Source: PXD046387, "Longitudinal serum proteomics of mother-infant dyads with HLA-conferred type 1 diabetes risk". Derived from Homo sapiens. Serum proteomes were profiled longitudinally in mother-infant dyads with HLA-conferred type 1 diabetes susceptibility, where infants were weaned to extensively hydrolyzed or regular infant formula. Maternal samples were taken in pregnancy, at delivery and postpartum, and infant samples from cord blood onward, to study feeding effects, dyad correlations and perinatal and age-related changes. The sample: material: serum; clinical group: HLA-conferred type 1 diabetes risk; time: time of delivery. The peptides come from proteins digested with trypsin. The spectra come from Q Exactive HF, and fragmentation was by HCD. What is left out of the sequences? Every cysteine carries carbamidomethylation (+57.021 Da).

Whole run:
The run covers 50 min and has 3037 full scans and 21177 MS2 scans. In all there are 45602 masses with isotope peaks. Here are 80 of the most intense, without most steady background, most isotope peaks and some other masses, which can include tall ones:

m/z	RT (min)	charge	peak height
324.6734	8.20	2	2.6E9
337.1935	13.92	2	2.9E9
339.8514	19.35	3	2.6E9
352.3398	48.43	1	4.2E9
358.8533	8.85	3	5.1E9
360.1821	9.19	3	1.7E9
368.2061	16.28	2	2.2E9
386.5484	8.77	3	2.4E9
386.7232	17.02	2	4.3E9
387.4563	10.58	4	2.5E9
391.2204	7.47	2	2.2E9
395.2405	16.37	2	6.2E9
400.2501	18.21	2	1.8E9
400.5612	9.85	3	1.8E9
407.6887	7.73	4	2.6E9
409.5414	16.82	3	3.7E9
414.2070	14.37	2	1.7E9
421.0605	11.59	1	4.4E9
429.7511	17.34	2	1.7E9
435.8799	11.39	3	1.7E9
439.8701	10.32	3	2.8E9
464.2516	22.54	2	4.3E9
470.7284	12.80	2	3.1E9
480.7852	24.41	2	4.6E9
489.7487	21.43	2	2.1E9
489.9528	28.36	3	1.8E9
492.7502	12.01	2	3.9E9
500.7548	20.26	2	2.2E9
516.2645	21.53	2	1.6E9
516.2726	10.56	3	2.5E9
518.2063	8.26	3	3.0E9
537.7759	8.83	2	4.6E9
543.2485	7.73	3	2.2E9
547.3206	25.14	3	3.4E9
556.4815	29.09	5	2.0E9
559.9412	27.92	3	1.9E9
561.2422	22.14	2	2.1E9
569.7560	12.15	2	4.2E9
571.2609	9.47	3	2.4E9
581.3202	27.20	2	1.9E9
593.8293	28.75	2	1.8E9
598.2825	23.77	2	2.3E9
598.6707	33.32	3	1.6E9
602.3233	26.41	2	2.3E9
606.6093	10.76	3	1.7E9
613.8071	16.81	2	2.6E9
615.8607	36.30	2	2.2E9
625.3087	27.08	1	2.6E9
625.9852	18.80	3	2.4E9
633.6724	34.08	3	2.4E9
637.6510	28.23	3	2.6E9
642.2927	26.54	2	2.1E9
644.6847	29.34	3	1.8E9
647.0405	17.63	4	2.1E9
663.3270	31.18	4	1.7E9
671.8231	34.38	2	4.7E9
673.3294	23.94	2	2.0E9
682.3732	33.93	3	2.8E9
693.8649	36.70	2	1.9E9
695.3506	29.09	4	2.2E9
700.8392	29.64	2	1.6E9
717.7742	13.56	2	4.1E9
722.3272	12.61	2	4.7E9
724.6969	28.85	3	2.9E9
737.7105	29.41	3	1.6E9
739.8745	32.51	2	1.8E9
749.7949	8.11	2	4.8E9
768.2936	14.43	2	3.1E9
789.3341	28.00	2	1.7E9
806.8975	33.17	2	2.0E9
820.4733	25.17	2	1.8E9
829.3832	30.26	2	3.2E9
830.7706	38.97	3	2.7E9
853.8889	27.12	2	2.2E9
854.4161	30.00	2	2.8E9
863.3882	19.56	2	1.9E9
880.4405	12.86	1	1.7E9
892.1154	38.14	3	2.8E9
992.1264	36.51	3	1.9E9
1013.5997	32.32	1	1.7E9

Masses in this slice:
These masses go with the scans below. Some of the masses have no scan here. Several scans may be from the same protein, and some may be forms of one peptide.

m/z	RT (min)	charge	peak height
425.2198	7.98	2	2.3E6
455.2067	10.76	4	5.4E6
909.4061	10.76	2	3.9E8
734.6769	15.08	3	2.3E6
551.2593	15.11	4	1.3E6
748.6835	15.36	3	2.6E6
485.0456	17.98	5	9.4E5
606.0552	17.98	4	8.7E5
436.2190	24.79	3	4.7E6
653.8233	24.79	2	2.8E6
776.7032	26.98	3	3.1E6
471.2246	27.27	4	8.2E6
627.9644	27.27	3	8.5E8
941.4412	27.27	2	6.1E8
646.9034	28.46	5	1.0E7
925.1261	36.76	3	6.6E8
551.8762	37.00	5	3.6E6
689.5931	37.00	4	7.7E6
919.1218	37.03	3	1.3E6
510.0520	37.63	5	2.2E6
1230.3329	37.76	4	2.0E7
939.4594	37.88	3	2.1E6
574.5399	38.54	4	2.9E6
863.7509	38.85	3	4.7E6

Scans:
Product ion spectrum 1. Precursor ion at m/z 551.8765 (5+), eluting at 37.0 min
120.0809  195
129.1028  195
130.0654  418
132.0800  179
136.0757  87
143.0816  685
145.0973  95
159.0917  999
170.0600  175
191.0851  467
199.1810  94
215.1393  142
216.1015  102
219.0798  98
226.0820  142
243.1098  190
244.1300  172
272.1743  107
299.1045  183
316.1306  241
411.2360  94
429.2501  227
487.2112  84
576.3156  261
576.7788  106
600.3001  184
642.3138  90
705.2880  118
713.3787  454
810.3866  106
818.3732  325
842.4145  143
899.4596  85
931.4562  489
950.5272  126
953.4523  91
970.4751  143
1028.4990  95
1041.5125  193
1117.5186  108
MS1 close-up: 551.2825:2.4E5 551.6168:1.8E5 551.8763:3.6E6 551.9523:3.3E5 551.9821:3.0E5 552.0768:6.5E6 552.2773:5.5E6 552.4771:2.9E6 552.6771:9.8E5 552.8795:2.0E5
Call: SMGGKEDLIWELLNQAQEHFGKD(-h2o)K
Estimated confidence: fairly confident
Protein: Serotransferrin (TF, P02787)
Labelled peaks:
imm. W 159.0917
b9 931.4562
a2 191.0851
y6 713.3787
b8 818.3732
y5 576.3156
int(WE) 316.1306
y4 429.2501
imm. F 120.0809
y1-H2O 129.1028
y9 1041.5125
int(NQ) 243.1098
y2 244.1300
y7 842.4145
y8 970.4751
b7 705.2880
y10-NH3(2+) 576.7788
b2 219.0798
y4-H2O 411.2360
y8-NH3 953.4523
y11(2+) 642.3138

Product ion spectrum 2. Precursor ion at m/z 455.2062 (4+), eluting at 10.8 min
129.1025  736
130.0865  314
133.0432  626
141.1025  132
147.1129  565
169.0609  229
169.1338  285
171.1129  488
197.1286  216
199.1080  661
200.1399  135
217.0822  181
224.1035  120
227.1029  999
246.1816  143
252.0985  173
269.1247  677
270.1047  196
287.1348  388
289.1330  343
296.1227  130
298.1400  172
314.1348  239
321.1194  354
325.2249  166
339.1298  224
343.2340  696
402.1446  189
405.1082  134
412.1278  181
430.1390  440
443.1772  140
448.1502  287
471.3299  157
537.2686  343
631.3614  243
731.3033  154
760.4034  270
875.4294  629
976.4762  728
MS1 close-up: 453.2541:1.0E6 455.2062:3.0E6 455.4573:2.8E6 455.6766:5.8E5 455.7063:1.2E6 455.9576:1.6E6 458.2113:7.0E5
Call: EGTCPEAPTDECKPVK
Estimated confidence: confident
Protein: Serotransferrin (TF, P02787)
Labelled peaks:
y1-H2O 129.1025
y8 976.4762
y3 343.2340
y7 875.4294
imm. C(cam) 133.0432
y1 147.1129
b4-H2O 430.1390
y9(2+) 537.2686
y1-NH3 130.0865
b4 448.1502
y6 760.4034
y5 631.3614
int(PTD) 314.1348
b2-H2O 169.0609
int(PEA) 298.1400
y3-H2O 325.2249
y4 471.3299
int(PTDECK) 731.3033
y2 246.1816
int(PTDE) 443.1772
int(DEC) 405.1082
int(PTD-H2O) 296.1227

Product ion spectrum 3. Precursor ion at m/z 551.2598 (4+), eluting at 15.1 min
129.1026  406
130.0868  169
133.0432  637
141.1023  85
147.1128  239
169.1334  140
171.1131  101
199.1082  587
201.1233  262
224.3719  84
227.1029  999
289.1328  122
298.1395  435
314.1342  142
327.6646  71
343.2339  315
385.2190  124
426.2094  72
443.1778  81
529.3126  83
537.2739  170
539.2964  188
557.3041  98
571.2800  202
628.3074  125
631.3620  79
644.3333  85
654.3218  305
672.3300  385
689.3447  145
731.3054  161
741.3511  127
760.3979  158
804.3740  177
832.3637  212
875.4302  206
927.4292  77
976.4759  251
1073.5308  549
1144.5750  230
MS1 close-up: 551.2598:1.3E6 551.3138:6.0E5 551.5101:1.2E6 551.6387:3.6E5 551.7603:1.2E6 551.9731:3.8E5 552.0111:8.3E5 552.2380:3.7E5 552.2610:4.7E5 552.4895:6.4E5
Relative to scan 2, the neutral mass is about 384.21 Da heavier. Recurring here: that scan's y1, y3, y5, y6, y7, y8 and y9(2+). Moved by the same mass: that scan's b4 to 832.3637 (b7 here).
Call: N(deam)LREGTCPEAPTDECKPVK
Estimated confidence: fairly confident
Protein: Serotransferrin (TF, P02787)
Labelled peaks:
int(PE) 227.1029
imm. C(cam) 133.0432
int(PT) 199.1082
y9 1073.5308
int(PEA) 298.1395
y1-H2O 129.1026
b6 672.3300
y3 343.2339
b6-H2O 654.3218
a2 201.1233
y8 976.4759
y1 147.1128
y10 1144.5750
b7 832.3637
y7 875.4302
b5 571.2800
y9(2+) 537.2739
y1-NH3 130.0868
int(PTDECK) 731.3054
y6 760.3979
int(PTD) 314.1342
y11-H2O(2+) 628.3074
b3 385.2190
int(CK) 289.1328
int(PT-CO) 171.1131
a6 644.3333
int(PTDE) 443.1778
y5 631.3620
b6-H2O(2+) 327.6646

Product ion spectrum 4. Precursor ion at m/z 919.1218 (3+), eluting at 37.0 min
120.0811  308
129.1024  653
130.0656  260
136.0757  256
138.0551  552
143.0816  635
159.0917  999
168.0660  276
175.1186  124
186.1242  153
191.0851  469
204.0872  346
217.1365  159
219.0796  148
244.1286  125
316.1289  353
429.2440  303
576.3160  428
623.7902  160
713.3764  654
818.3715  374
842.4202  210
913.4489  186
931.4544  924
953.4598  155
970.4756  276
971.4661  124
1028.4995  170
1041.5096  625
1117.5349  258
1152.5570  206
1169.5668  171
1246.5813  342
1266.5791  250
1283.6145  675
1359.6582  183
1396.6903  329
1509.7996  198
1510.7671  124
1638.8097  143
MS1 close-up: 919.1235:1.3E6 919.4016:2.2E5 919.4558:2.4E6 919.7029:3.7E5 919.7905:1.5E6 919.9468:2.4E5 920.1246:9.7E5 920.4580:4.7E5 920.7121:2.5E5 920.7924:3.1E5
The same neutral mass as scan 1, at another charge and at about the same time. Recurring here: scan 1's b9, y2, y4, y5, y6, y7, y8 and y9.
Call: SMGGKEDLIWELLNQAQEHFGKD(-h2o)K
Estimated confidence: fairly confident
Protein: Serotransferrin (TF, P02787)
Labelled peaks:
imm. W 159.0917
b9 931.4544
y11 1283.6145
y6 713.3764
y1-H2O 129.1024
y9 1041.5096
a2 191.0851
y5 576.3160
b8 818.3715
int(WE) 316.1289
b11 1246.5813
y12 1396.6903
imm. F 120.0811
y4 429.2440
y8 970.4756
b10 1117.5349
y11-NH3 1266.5791
y7 842.4202
y10-NH3 1152.5570
y13 1509.7996
precursor-NH3(3+) 913.4489
b12 1359.6582
y10 1169.5668
b11(2+) 623.7902
y8-NH3 953.4598
int(GK) 186.1242
b2 219.0796
y14 1638.8097
y2 244.1286

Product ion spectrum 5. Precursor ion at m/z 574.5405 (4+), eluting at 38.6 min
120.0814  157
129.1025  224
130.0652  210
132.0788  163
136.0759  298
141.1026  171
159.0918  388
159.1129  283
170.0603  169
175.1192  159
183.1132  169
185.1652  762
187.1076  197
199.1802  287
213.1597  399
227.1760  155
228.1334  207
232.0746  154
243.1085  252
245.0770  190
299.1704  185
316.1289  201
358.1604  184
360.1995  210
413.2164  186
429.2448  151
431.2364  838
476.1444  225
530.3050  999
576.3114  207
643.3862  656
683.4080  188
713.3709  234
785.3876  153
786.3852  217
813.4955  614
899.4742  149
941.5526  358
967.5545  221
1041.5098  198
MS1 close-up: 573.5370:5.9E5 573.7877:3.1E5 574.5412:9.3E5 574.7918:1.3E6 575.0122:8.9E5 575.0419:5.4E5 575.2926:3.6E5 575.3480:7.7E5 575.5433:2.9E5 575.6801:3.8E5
Call: EDLIWELLNQAQEHFGKD(-h2o)K
Estimated confidence: doubtful
Protein: Serotransferrin (TF, P02787), if the peptide is right
Labelled peaks:
imm. W 159.0918
y6 713.3709
y1-H2O 129.1025
y5 576.3114
y9 1041.5098
b2 245.0770
b3 358.1604
imm. F 120.0814
y4 429.2448

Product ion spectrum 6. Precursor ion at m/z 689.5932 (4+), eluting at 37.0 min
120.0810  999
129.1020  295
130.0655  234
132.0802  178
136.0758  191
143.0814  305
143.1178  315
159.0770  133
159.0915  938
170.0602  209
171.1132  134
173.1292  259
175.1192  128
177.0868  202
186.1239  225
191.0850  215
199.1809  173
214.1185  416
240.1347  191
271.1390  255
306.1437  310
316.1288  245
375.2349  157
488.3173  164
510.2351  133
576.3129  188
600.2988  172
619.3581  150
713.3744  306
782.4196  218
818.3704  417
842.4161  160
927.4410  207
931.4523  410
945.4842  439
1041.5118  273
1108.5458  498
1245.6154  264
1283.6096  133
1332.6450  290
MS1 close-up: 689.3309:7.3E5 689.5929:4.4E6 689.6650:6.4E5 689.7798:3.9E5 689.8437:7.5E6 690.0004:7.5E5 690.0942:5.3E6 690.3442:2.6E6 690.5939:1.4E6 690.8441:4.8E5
Call: SMGGKEDLIWELLNQAQEHFGKD(-h2o)K
Estimated confidence: doubtful
Protein: Serotransferrin (TF, P02787), if the peptide is right
Labelled peaks:
imm. F 120.0810
imm. W 159.0915
b8 818.3704
b9 931.4523
y6 713.3744
y1-H2O 129.1020
y9 1041.5118
a2 191.0850
y5 576.3129
y7 842.4161
y11 1283.6096

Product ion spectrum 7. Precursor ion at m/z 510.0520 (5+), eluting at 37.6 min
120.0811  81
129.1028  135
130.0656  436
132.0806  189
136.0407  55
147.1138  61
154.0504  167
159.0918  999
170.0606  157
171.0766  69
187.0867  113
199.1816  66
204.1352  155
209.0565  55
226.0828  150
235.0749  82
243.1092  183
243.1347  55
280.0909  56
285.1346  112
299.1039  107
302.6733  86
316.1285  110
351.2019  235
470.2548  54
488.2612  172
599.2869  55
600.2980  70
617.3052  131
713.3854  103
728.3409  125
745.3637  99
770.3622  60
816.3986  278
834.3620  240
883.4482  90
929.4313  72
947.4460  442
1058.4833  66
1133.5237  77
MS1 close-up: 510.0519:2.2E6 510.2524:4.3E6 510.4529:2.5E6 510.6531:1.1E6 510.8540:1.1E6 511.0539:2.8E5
Call: SM(ox)GGKEDLIWELLNQAQEHFGK
Estimated confidence: confident
Protein: Serotransferrin (TF, P02787)
Labelled peaks:
imm. W 159.0918
b9 947.4460
y7 816.3986
b8 834.3620
y3 351.2019
int(NQ) 243.1092
y4 488.2612
y2 204.1352
y1-H2O 129.1028
y5 617.3052
y6-NH3 728.3409
int(HF) 285.1346
int(WE) 316.1285
y6 745.3637
b9-CH4SO 883.4482
b2 235.0749
imm. F 120.0811
b10 1133.5237
b9-H2O 929.4313
b2-CH4SO 171.0766
y9 1058.4833
y1 147.1138
b8-CH4SO 770.3622
y5-H2O 599.2869
int(EL) 243.1347

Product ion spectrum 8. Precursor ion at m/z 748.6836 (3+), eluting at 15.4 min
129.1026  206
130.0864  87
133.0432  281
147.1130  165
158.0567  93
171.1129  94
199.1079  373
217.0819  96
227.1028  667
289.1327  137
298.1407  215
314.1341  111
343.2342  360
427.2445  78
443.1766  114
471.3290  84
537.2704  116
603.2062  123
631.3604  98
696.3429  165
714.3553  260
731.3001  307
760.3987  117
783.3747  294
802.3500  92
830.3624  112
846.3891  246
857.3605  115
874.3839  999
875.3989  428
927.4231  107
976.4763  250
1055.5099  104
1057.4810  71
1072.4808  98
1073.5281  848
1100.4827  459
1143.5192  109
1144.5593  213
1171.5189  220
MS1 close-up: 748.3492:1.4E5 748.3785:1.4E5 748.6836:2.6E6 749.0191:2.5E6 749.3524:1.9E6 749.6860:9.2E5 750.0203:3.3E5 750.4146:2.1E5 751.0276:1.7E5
Against scan 3, this peptide measures about 42.02 Da heavier. The peaks in common include that scan's y1, y3, y5, y6, y8, y9, y9(2+) and y10. Moved by the same mass: that scan's b3 to 427.2445, b6 to 714.3553, b7 to 874.3839.
Call: (carb)-NLREGTCPEAPTDECKPVK
Estimated confidence: fairly confident
Protein: Serotransferrin (TF, P02787)
Labelled peaks:
b7 874.3839
y9 1073.5281
int(PE) 227.1028
b9 1100.4827
int(PT) 199.1079
y3 343.2342
int(PTDECK) 731.3001
imm. C(cam) 133.0432
b6 714.3553
y8 976.4763
a7 846.3891
b10 1171.5189
int(PEA) 298.1407
y10 1144.5593
y1-H2O 129.1026
b6-H2O 696.3429
y1 147.1130
int(CK) 289.1327
int(PTDEC) 603.2062
y6 760.3987
y9(2+) 537.2704
b7-NH3 857.3605
int(PTDE) 443.1766
int(PTD) 314.1341
a10 1143.5192
y9-H2O 1055.5099
y5 631.3604
a9 1072.4808
int(TD) 217.0819
int(PT-CO) 171.1129
b1 158.0567
y1-NH3 130.0864
y4 471.3290
b3 427.2445

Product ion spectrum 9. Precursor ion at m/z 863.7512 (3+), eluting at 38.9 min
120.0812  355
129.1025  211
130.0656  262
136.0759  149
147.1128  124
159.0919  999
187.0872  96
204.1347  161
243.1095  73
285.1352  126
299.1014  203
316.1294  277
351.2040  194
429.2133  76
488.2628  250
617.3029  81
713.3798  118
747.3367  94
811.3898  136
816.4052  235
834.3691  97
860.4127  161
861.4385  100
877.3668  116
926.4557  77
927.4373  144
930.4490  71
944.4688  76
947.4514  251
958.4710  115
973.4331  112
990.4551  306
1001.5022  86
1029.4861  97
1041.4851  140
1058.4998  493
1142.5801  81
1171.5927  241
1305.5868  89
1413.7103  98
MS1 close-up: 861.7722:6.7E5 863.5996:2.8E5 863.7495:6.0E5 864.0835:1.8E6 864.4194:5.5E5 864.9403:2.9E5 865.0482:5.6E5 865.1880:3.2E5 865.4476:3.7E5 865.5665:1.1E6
Compared with scan 7, the neutral mass is about 43.01 Da heavier. Shared peaks include scan 7's y1, y2, y3, y4, y5, y7 and y9. Shifted by that mass: that scan's b8 to 877.3668, b9 to 990.4551.
Call: (carb)-SM(ox)GGKEDLIWELLNQAQEHFGK
Estimated confidence: leaning
Protein: Serotransferrin (TF, P02787), if the peptide is right
Labelled peaks:
imm. W 159.0919
y9 1058.4998
imm. F 120.0812
b9 990.4551
b6-H2O(2+) 316.1294
y4 488.2628
y10 1171.5927
y7 816.4052
y1-H2O 129.1025
y3 351.2040
y2 204.1347
y8-NH3 927.4373
y9-NH3 1041.4851
int(HF) 285.1352
y1 147.1128
b8 877.3668
b9-NH3 973.4331
y12 1413.7103
b11 1305.5868
y5 617.3029
y8-H2O 926.4557
y8 944.4688
int(IWE) 429.2133
int(NQ) 243.1095

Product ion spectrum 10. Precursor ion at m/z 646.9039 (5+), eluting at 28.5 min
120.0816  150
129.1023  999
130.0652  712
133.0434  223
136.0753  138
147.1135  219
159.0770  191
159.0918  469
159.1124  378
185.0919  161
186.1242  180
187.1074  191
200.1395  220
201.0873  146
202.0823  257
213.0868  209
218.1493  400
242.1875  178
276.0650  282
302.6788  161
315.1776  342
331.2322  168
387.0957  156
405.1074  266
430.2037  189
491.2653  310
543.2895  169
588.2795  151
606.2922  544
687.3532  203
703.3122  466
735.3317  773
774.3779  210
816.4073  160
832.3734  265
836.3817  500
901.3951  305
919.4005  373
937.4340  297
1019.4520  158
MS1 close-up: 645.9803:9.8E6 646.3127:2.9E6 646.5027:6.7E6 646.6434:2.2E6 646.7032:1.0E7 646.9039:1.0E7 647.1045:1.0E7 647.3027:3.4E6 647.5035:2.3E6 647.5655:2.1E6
Call: LKCDEWSVNSVGKIECVSAETTEDCIAK with an M+2 precursor
Estimated confidence: fairly confident
Protein: Serotransferrin (TF, P02787)
Labelled peaks:
y1-H2O 129.1023
y6 735.3317
y5 606.2922
y7 836.3817
imm. W 159.0918
y2 218.1493
int(SV-CO) 159.1124
b7 919.4005
y4 491.2653
b7-H2O 901.3951
y8 937.4340
int(CD) 276.0650
int(CDE) 405.1074
b6 832.3734
int(NS) 202.0823
imm. C(cam) 133.0434
y2-H2O 200.1395
y1 147.1135
int(SA) 159.0770
int(SV) 187.1074
int(GK) 186.1242
b2 242.1875
y3 331.2322
int(CDE-H2O) 387.0957
y5-H2O 588.2795
int(AE) 201.0873

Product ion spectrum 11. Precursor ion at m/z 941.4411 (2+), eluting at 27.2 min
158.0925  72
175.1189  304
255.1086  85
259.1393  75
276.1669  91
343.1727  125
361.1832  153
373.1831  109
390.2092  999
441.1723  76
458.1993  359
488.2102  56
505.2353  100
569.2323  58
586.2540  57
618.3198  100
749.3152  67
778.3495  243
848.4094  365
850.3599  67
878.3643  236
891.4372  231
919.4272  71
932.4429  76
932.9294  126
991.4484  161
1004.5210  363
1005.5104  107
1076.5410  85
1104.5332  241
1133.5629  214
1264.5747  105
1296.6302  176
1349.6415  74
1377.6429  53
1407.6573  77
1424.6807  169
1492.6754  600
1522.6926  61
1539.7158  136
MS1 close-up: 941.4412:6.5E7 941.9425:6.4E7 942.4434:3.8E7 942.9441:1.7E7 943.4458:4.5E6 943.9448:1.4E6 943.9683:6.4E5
Call: ADRDQYELLCLDNTR
Estimated confidence: confident
Protein: Serotransferrin (TF, P02787)
Labelled peaks:
y3 390.2092
b12 1492.6754
y13(2+) 848.4094
y8 1004.5210
b4 458.1993
y1 175.1189
y6 778.3495
b9 1104.5332
b7 878.3643
y7 891.4372
y9 1133.5629
y10 1296.6302
y11 1424.6807
b8 991.4484
y12 1539.7158
precursor-NH3(2+) 932.9294
b3 343.1727
y3-NH3 373.1831
b10 1264.5747
y4 505.2353
y5 618.3198
y2 276.1669
a9 1076.5410
y11-NH3 1407.6573
b4-NH3 441.1723
precursor-H2O(2+) 932.4429
y2-NH3 259.1393
y1-NH3 158.0925
b6 749.3152
y12-NH3 1522.6926
b5-NH3 569.2323
b5 586.2540
y4-NH3 488.2102
b11 1377.6429

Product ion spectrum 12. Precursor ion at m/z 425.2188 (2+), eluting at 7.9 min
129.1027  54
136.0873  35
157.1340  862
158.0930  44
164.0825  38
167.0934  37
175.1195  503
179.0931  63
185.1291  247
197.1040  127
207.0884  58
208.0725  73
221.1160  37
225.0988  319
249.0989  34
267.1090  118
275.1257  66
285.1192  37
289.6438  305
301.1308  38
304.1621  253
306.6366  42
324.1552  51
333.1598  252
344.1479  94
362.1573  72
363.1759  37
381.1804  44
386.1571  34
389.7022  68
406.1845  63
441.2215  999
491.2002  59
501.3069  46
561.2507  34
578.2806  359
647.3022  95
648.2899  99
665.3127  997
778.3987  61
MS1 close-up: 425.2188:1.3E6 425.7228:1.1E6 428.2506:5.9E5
Call: ALSHHER
Estimated confidence: confident
Protein: Serotransferrin (TF, P02787)
Labelled peaks:
y3 441.2215
y5 665.3127
a2 157.1340
y1 175.1195
y4 578.2806
int(SH) 225.0988
y4(2+) 289.6438
y2 304.1621
y5(2+) 333.1598
b2 185.1291
int(SH-CO) 197.1040
int(HE) 267.1090
y5-NH3 648.2899
y5-H2O 647.3022
int(SHH-H2O) 344.1479
int(SHH) 362.1573
y6(2+) 389.7022
int(HH) 275.1257
y6 778.3987
int(SHHE) 491.2002
int(SH-H2O) 207.0884
y5-H2O(2+) 324.1552
y1-NH3 158.0930
y4-NH3 561.2507
int(HE-H2O) 249.0989

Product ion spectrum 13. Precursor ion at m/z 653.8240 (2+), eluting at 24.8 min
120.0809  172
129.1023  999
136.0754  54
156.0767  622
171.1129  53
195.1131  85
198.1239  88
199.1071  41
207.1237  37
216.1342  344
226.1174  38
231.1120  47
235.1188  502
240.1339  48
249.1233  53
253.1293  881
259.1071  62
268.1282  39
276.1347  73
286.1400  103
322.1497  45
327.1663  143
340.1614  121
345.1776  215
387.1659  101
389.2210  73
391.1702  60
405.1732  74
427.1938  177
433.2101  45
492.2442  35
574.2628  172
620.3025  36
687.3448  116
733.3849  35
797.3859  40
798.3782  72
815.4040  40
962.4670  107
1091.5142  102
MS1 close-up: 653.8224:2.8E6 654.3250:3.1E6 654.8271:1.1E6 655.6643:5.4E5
Call: SKEFQLFSSPH
Estimated confidence: confident
Protein: Serotransferrin (TF, P02787)
Labelled peaks:
y2 253.1293
y1 156.0767
y2-H2O 235.1188
b2 216.1342
b3 345.1776
y4 427.1938
imm. F 120.0809
y5 574.2628
b3-H2O 327.1663
y3 340.1614
y6 687.3448
y8 962.4670
y9 1091.5142
int(EFQ-H2O) 387.1659
b2-H2O 198.1239
int(EFQ) 405.1732
int(FQL) 389.2210
int(FQ) 276.1347
y7-NH3 798.3782
y3-H2O 322.1497
b2-NH3 199.1071
y7-H2O 797.3859
y7 815.4040
b5 620.3025
b4 492.2442
b6 733.3849

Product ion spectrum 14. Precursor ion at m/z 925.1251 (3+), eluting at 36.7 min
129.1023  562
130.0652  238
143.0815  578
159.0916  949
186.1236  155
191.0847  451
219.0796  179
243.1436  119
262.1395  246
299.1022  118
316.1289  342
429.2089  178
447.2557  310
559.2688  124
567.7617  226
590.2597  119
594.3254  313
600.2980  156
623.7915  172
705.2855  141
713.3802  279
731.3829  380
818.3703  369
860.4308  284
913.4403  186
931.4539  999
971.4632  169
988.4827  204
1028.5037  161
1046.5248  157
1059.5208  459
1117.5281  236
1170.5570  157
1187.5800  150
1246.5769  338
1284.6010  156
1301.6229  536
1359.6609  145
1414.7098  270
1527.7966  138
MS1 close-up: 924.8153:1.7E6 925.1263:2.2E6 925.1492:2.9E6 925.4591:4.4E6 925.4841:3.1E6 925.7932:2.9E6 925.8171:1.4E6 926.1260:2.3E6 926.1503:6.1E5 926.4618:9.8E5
Relative to scan 1, the neutral mass is about 18.01 Da heavier. The peaks in common include that scan's b2, b7, b8 and b9. Shifted by that mass: that scan's y2 to 262.1395, y4 to 447.2557, y5 to 594.3254, y6 to 731.3829, y7 to 860.4308.
Call: SMGGKEDLIWELLNQAQEHFGKDK
Estimated confidence: confident
Protein: Serotransferrin (TF, P02787)
Labelled peaks:
b9 931.4539
imm. W 159.0916
y1-H2O 129.1023
y11 1301.6229
y9 1059.5208
a2 191.0847
y6 731.3829
b8 818.3703
int(WE) 316.1289
b11 1246.5769
y5 594.3254
y4 447.2557
y7 860.4308
y12 1414.7098
y2 262.1395
b10 1117.5281
y8 988.4827
b9-H2O 913.4403
b2 219.0796
b11(2+) 623.7915
y8-NH3 971.4632
y10-NH3 1170.5570
y11-NH3 1284.6010
int(GK) 186.1236
y10 1187.5800
b12 1359.6609
b7 705.2855
y13 1527.7966
b10(2+) 559.2688
b6 590.2597
int(GGK) 243.1436

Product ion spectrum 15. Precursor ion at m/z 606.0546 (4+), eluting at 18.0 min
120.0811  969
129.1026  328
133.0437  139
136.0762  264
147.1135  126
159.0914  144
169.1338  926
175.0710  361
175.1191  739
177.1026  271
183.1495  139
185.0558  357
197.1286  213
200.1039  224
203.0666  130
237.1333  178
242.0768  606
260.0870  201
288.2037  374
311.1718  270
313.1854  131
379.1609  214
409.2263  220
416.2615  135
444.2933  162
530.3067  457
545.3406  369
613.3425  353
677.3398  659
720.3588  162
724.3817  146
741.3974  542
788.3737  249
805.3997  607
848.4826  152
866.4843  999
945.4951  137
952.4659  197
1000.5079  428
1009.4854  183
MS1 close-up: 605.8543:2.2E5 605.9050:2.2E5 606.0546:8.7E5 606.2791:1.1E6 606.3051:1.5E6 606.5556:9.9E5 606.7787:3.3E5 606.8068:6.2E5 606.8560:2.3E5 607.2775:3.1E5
Call: PVDEYKDCHLAQVPSHTVVAR
Estimated confidence: fairly confident
Protein: Serotransferrin (TF, P02787)
Labelled peaks:
y8 866.4843
a2 169.1338
y1 175.1191
y5 545.3406
imm. Y 136.0762
b2 197.1286
y4 444.2933
imm. C(cam) 133.0437
int(LAQ) 313.1854

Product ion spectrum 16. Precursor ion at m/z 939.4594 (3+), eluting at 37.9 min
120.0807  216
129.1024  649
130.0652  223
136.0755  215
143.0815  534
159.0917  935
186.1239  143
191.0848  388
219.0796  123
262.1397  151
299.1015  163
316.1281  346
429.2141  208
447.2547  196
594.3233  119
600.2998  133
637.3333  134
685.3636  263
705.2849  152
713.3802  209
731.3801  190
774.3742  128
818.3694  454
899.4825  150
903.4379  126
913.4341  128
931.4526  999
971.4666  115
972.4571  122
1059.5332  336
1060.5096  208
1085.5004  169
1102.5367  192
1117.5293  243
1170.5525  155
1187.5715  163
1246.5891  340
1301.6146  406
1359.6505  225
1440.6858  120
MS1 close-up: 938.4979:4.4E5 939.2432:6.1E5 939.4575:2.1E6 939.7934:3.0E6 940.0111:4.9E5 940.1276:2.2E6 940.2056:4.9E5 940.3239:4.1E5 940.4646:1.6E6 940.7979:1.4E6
Call: none found

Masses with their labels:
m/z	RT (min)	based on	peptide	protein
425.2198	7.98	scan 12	ALSHHER	TF
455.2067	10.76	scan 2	EGTCPEAPTDECKPVK	TF
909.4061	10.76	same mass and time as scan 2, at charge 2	EGTCPEAPTDECKPVK	TF
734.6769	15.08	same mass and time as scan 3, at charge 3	N(deam)LREGTCPEAPTDECKPVK	TF
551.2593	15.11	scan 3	N(deam)LREGTCPEAPTDECKPVK	TF
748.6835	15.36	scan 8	(carb)-NLREGTCPEAPTDECKPVK	TF
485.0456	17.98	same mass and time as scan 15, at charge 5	PVDEYKDCHLAQVPSHTVVAR	TF
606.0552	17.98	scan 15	PVDEYKDCHLAQVPSHTVVAR	TF
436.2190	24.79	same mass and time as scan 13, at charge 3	SKEFQLFSSPH	TF
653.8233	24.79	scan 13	SKEFQLFSSPH	TF
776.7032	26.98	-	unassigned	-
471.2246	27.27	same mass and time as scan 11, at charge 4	ADRDQYELLCLDNTR	TF
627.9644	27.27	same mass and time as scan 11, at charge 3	ADRDQYELLCLDNTR	TF
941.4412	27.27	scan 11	ADRDQYELLCLDNTR	TF
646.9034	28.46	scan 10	LKCDEWSVNSVGKIECVSAETTEDCIAK with an M+2 precursor	TF
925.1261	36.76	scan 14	SMGGKEDLIWELLNQAQEHFGKDK	TF
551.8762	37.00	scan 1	SMGGKEDLIWELLNQAQEHFGKD(-h2o)K	TF
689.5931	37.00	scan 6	SMGGKEDLIWELLNQAQEHFGKD(-h2o)K (only a guess)	TF, if the peptide is right
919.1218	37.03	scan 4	SMGGKEDLIWELLNQAQEHFGKD(-h2o)K	TF
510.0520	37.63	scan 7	SM(ox)GGKEDLIWELLNQAQEHFGK	TF
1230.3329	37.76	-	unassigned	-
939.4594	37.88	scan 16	unassigned	-
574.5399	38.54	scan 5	EDLIWELLNQAQEHFGKD(-h2o)K (only a guess)	TF, if the peptide is right
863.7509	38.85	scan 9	(carb)-SM(ox)GGKEDLIWELLNQAQEHFGK (uncertain)	TF, if the peptide is right

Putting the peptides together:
- Scans 1, 2, 3, 4, 7, 8, 10, 11, 12, 13, 14 and 15: 9 peptides of Serotransferrin (TF, P02787). These scans cover residues 237-251, 253-308, 344-362 and 365-399 of its 698 residues. Scans 5, 6 and 9 may belong here too.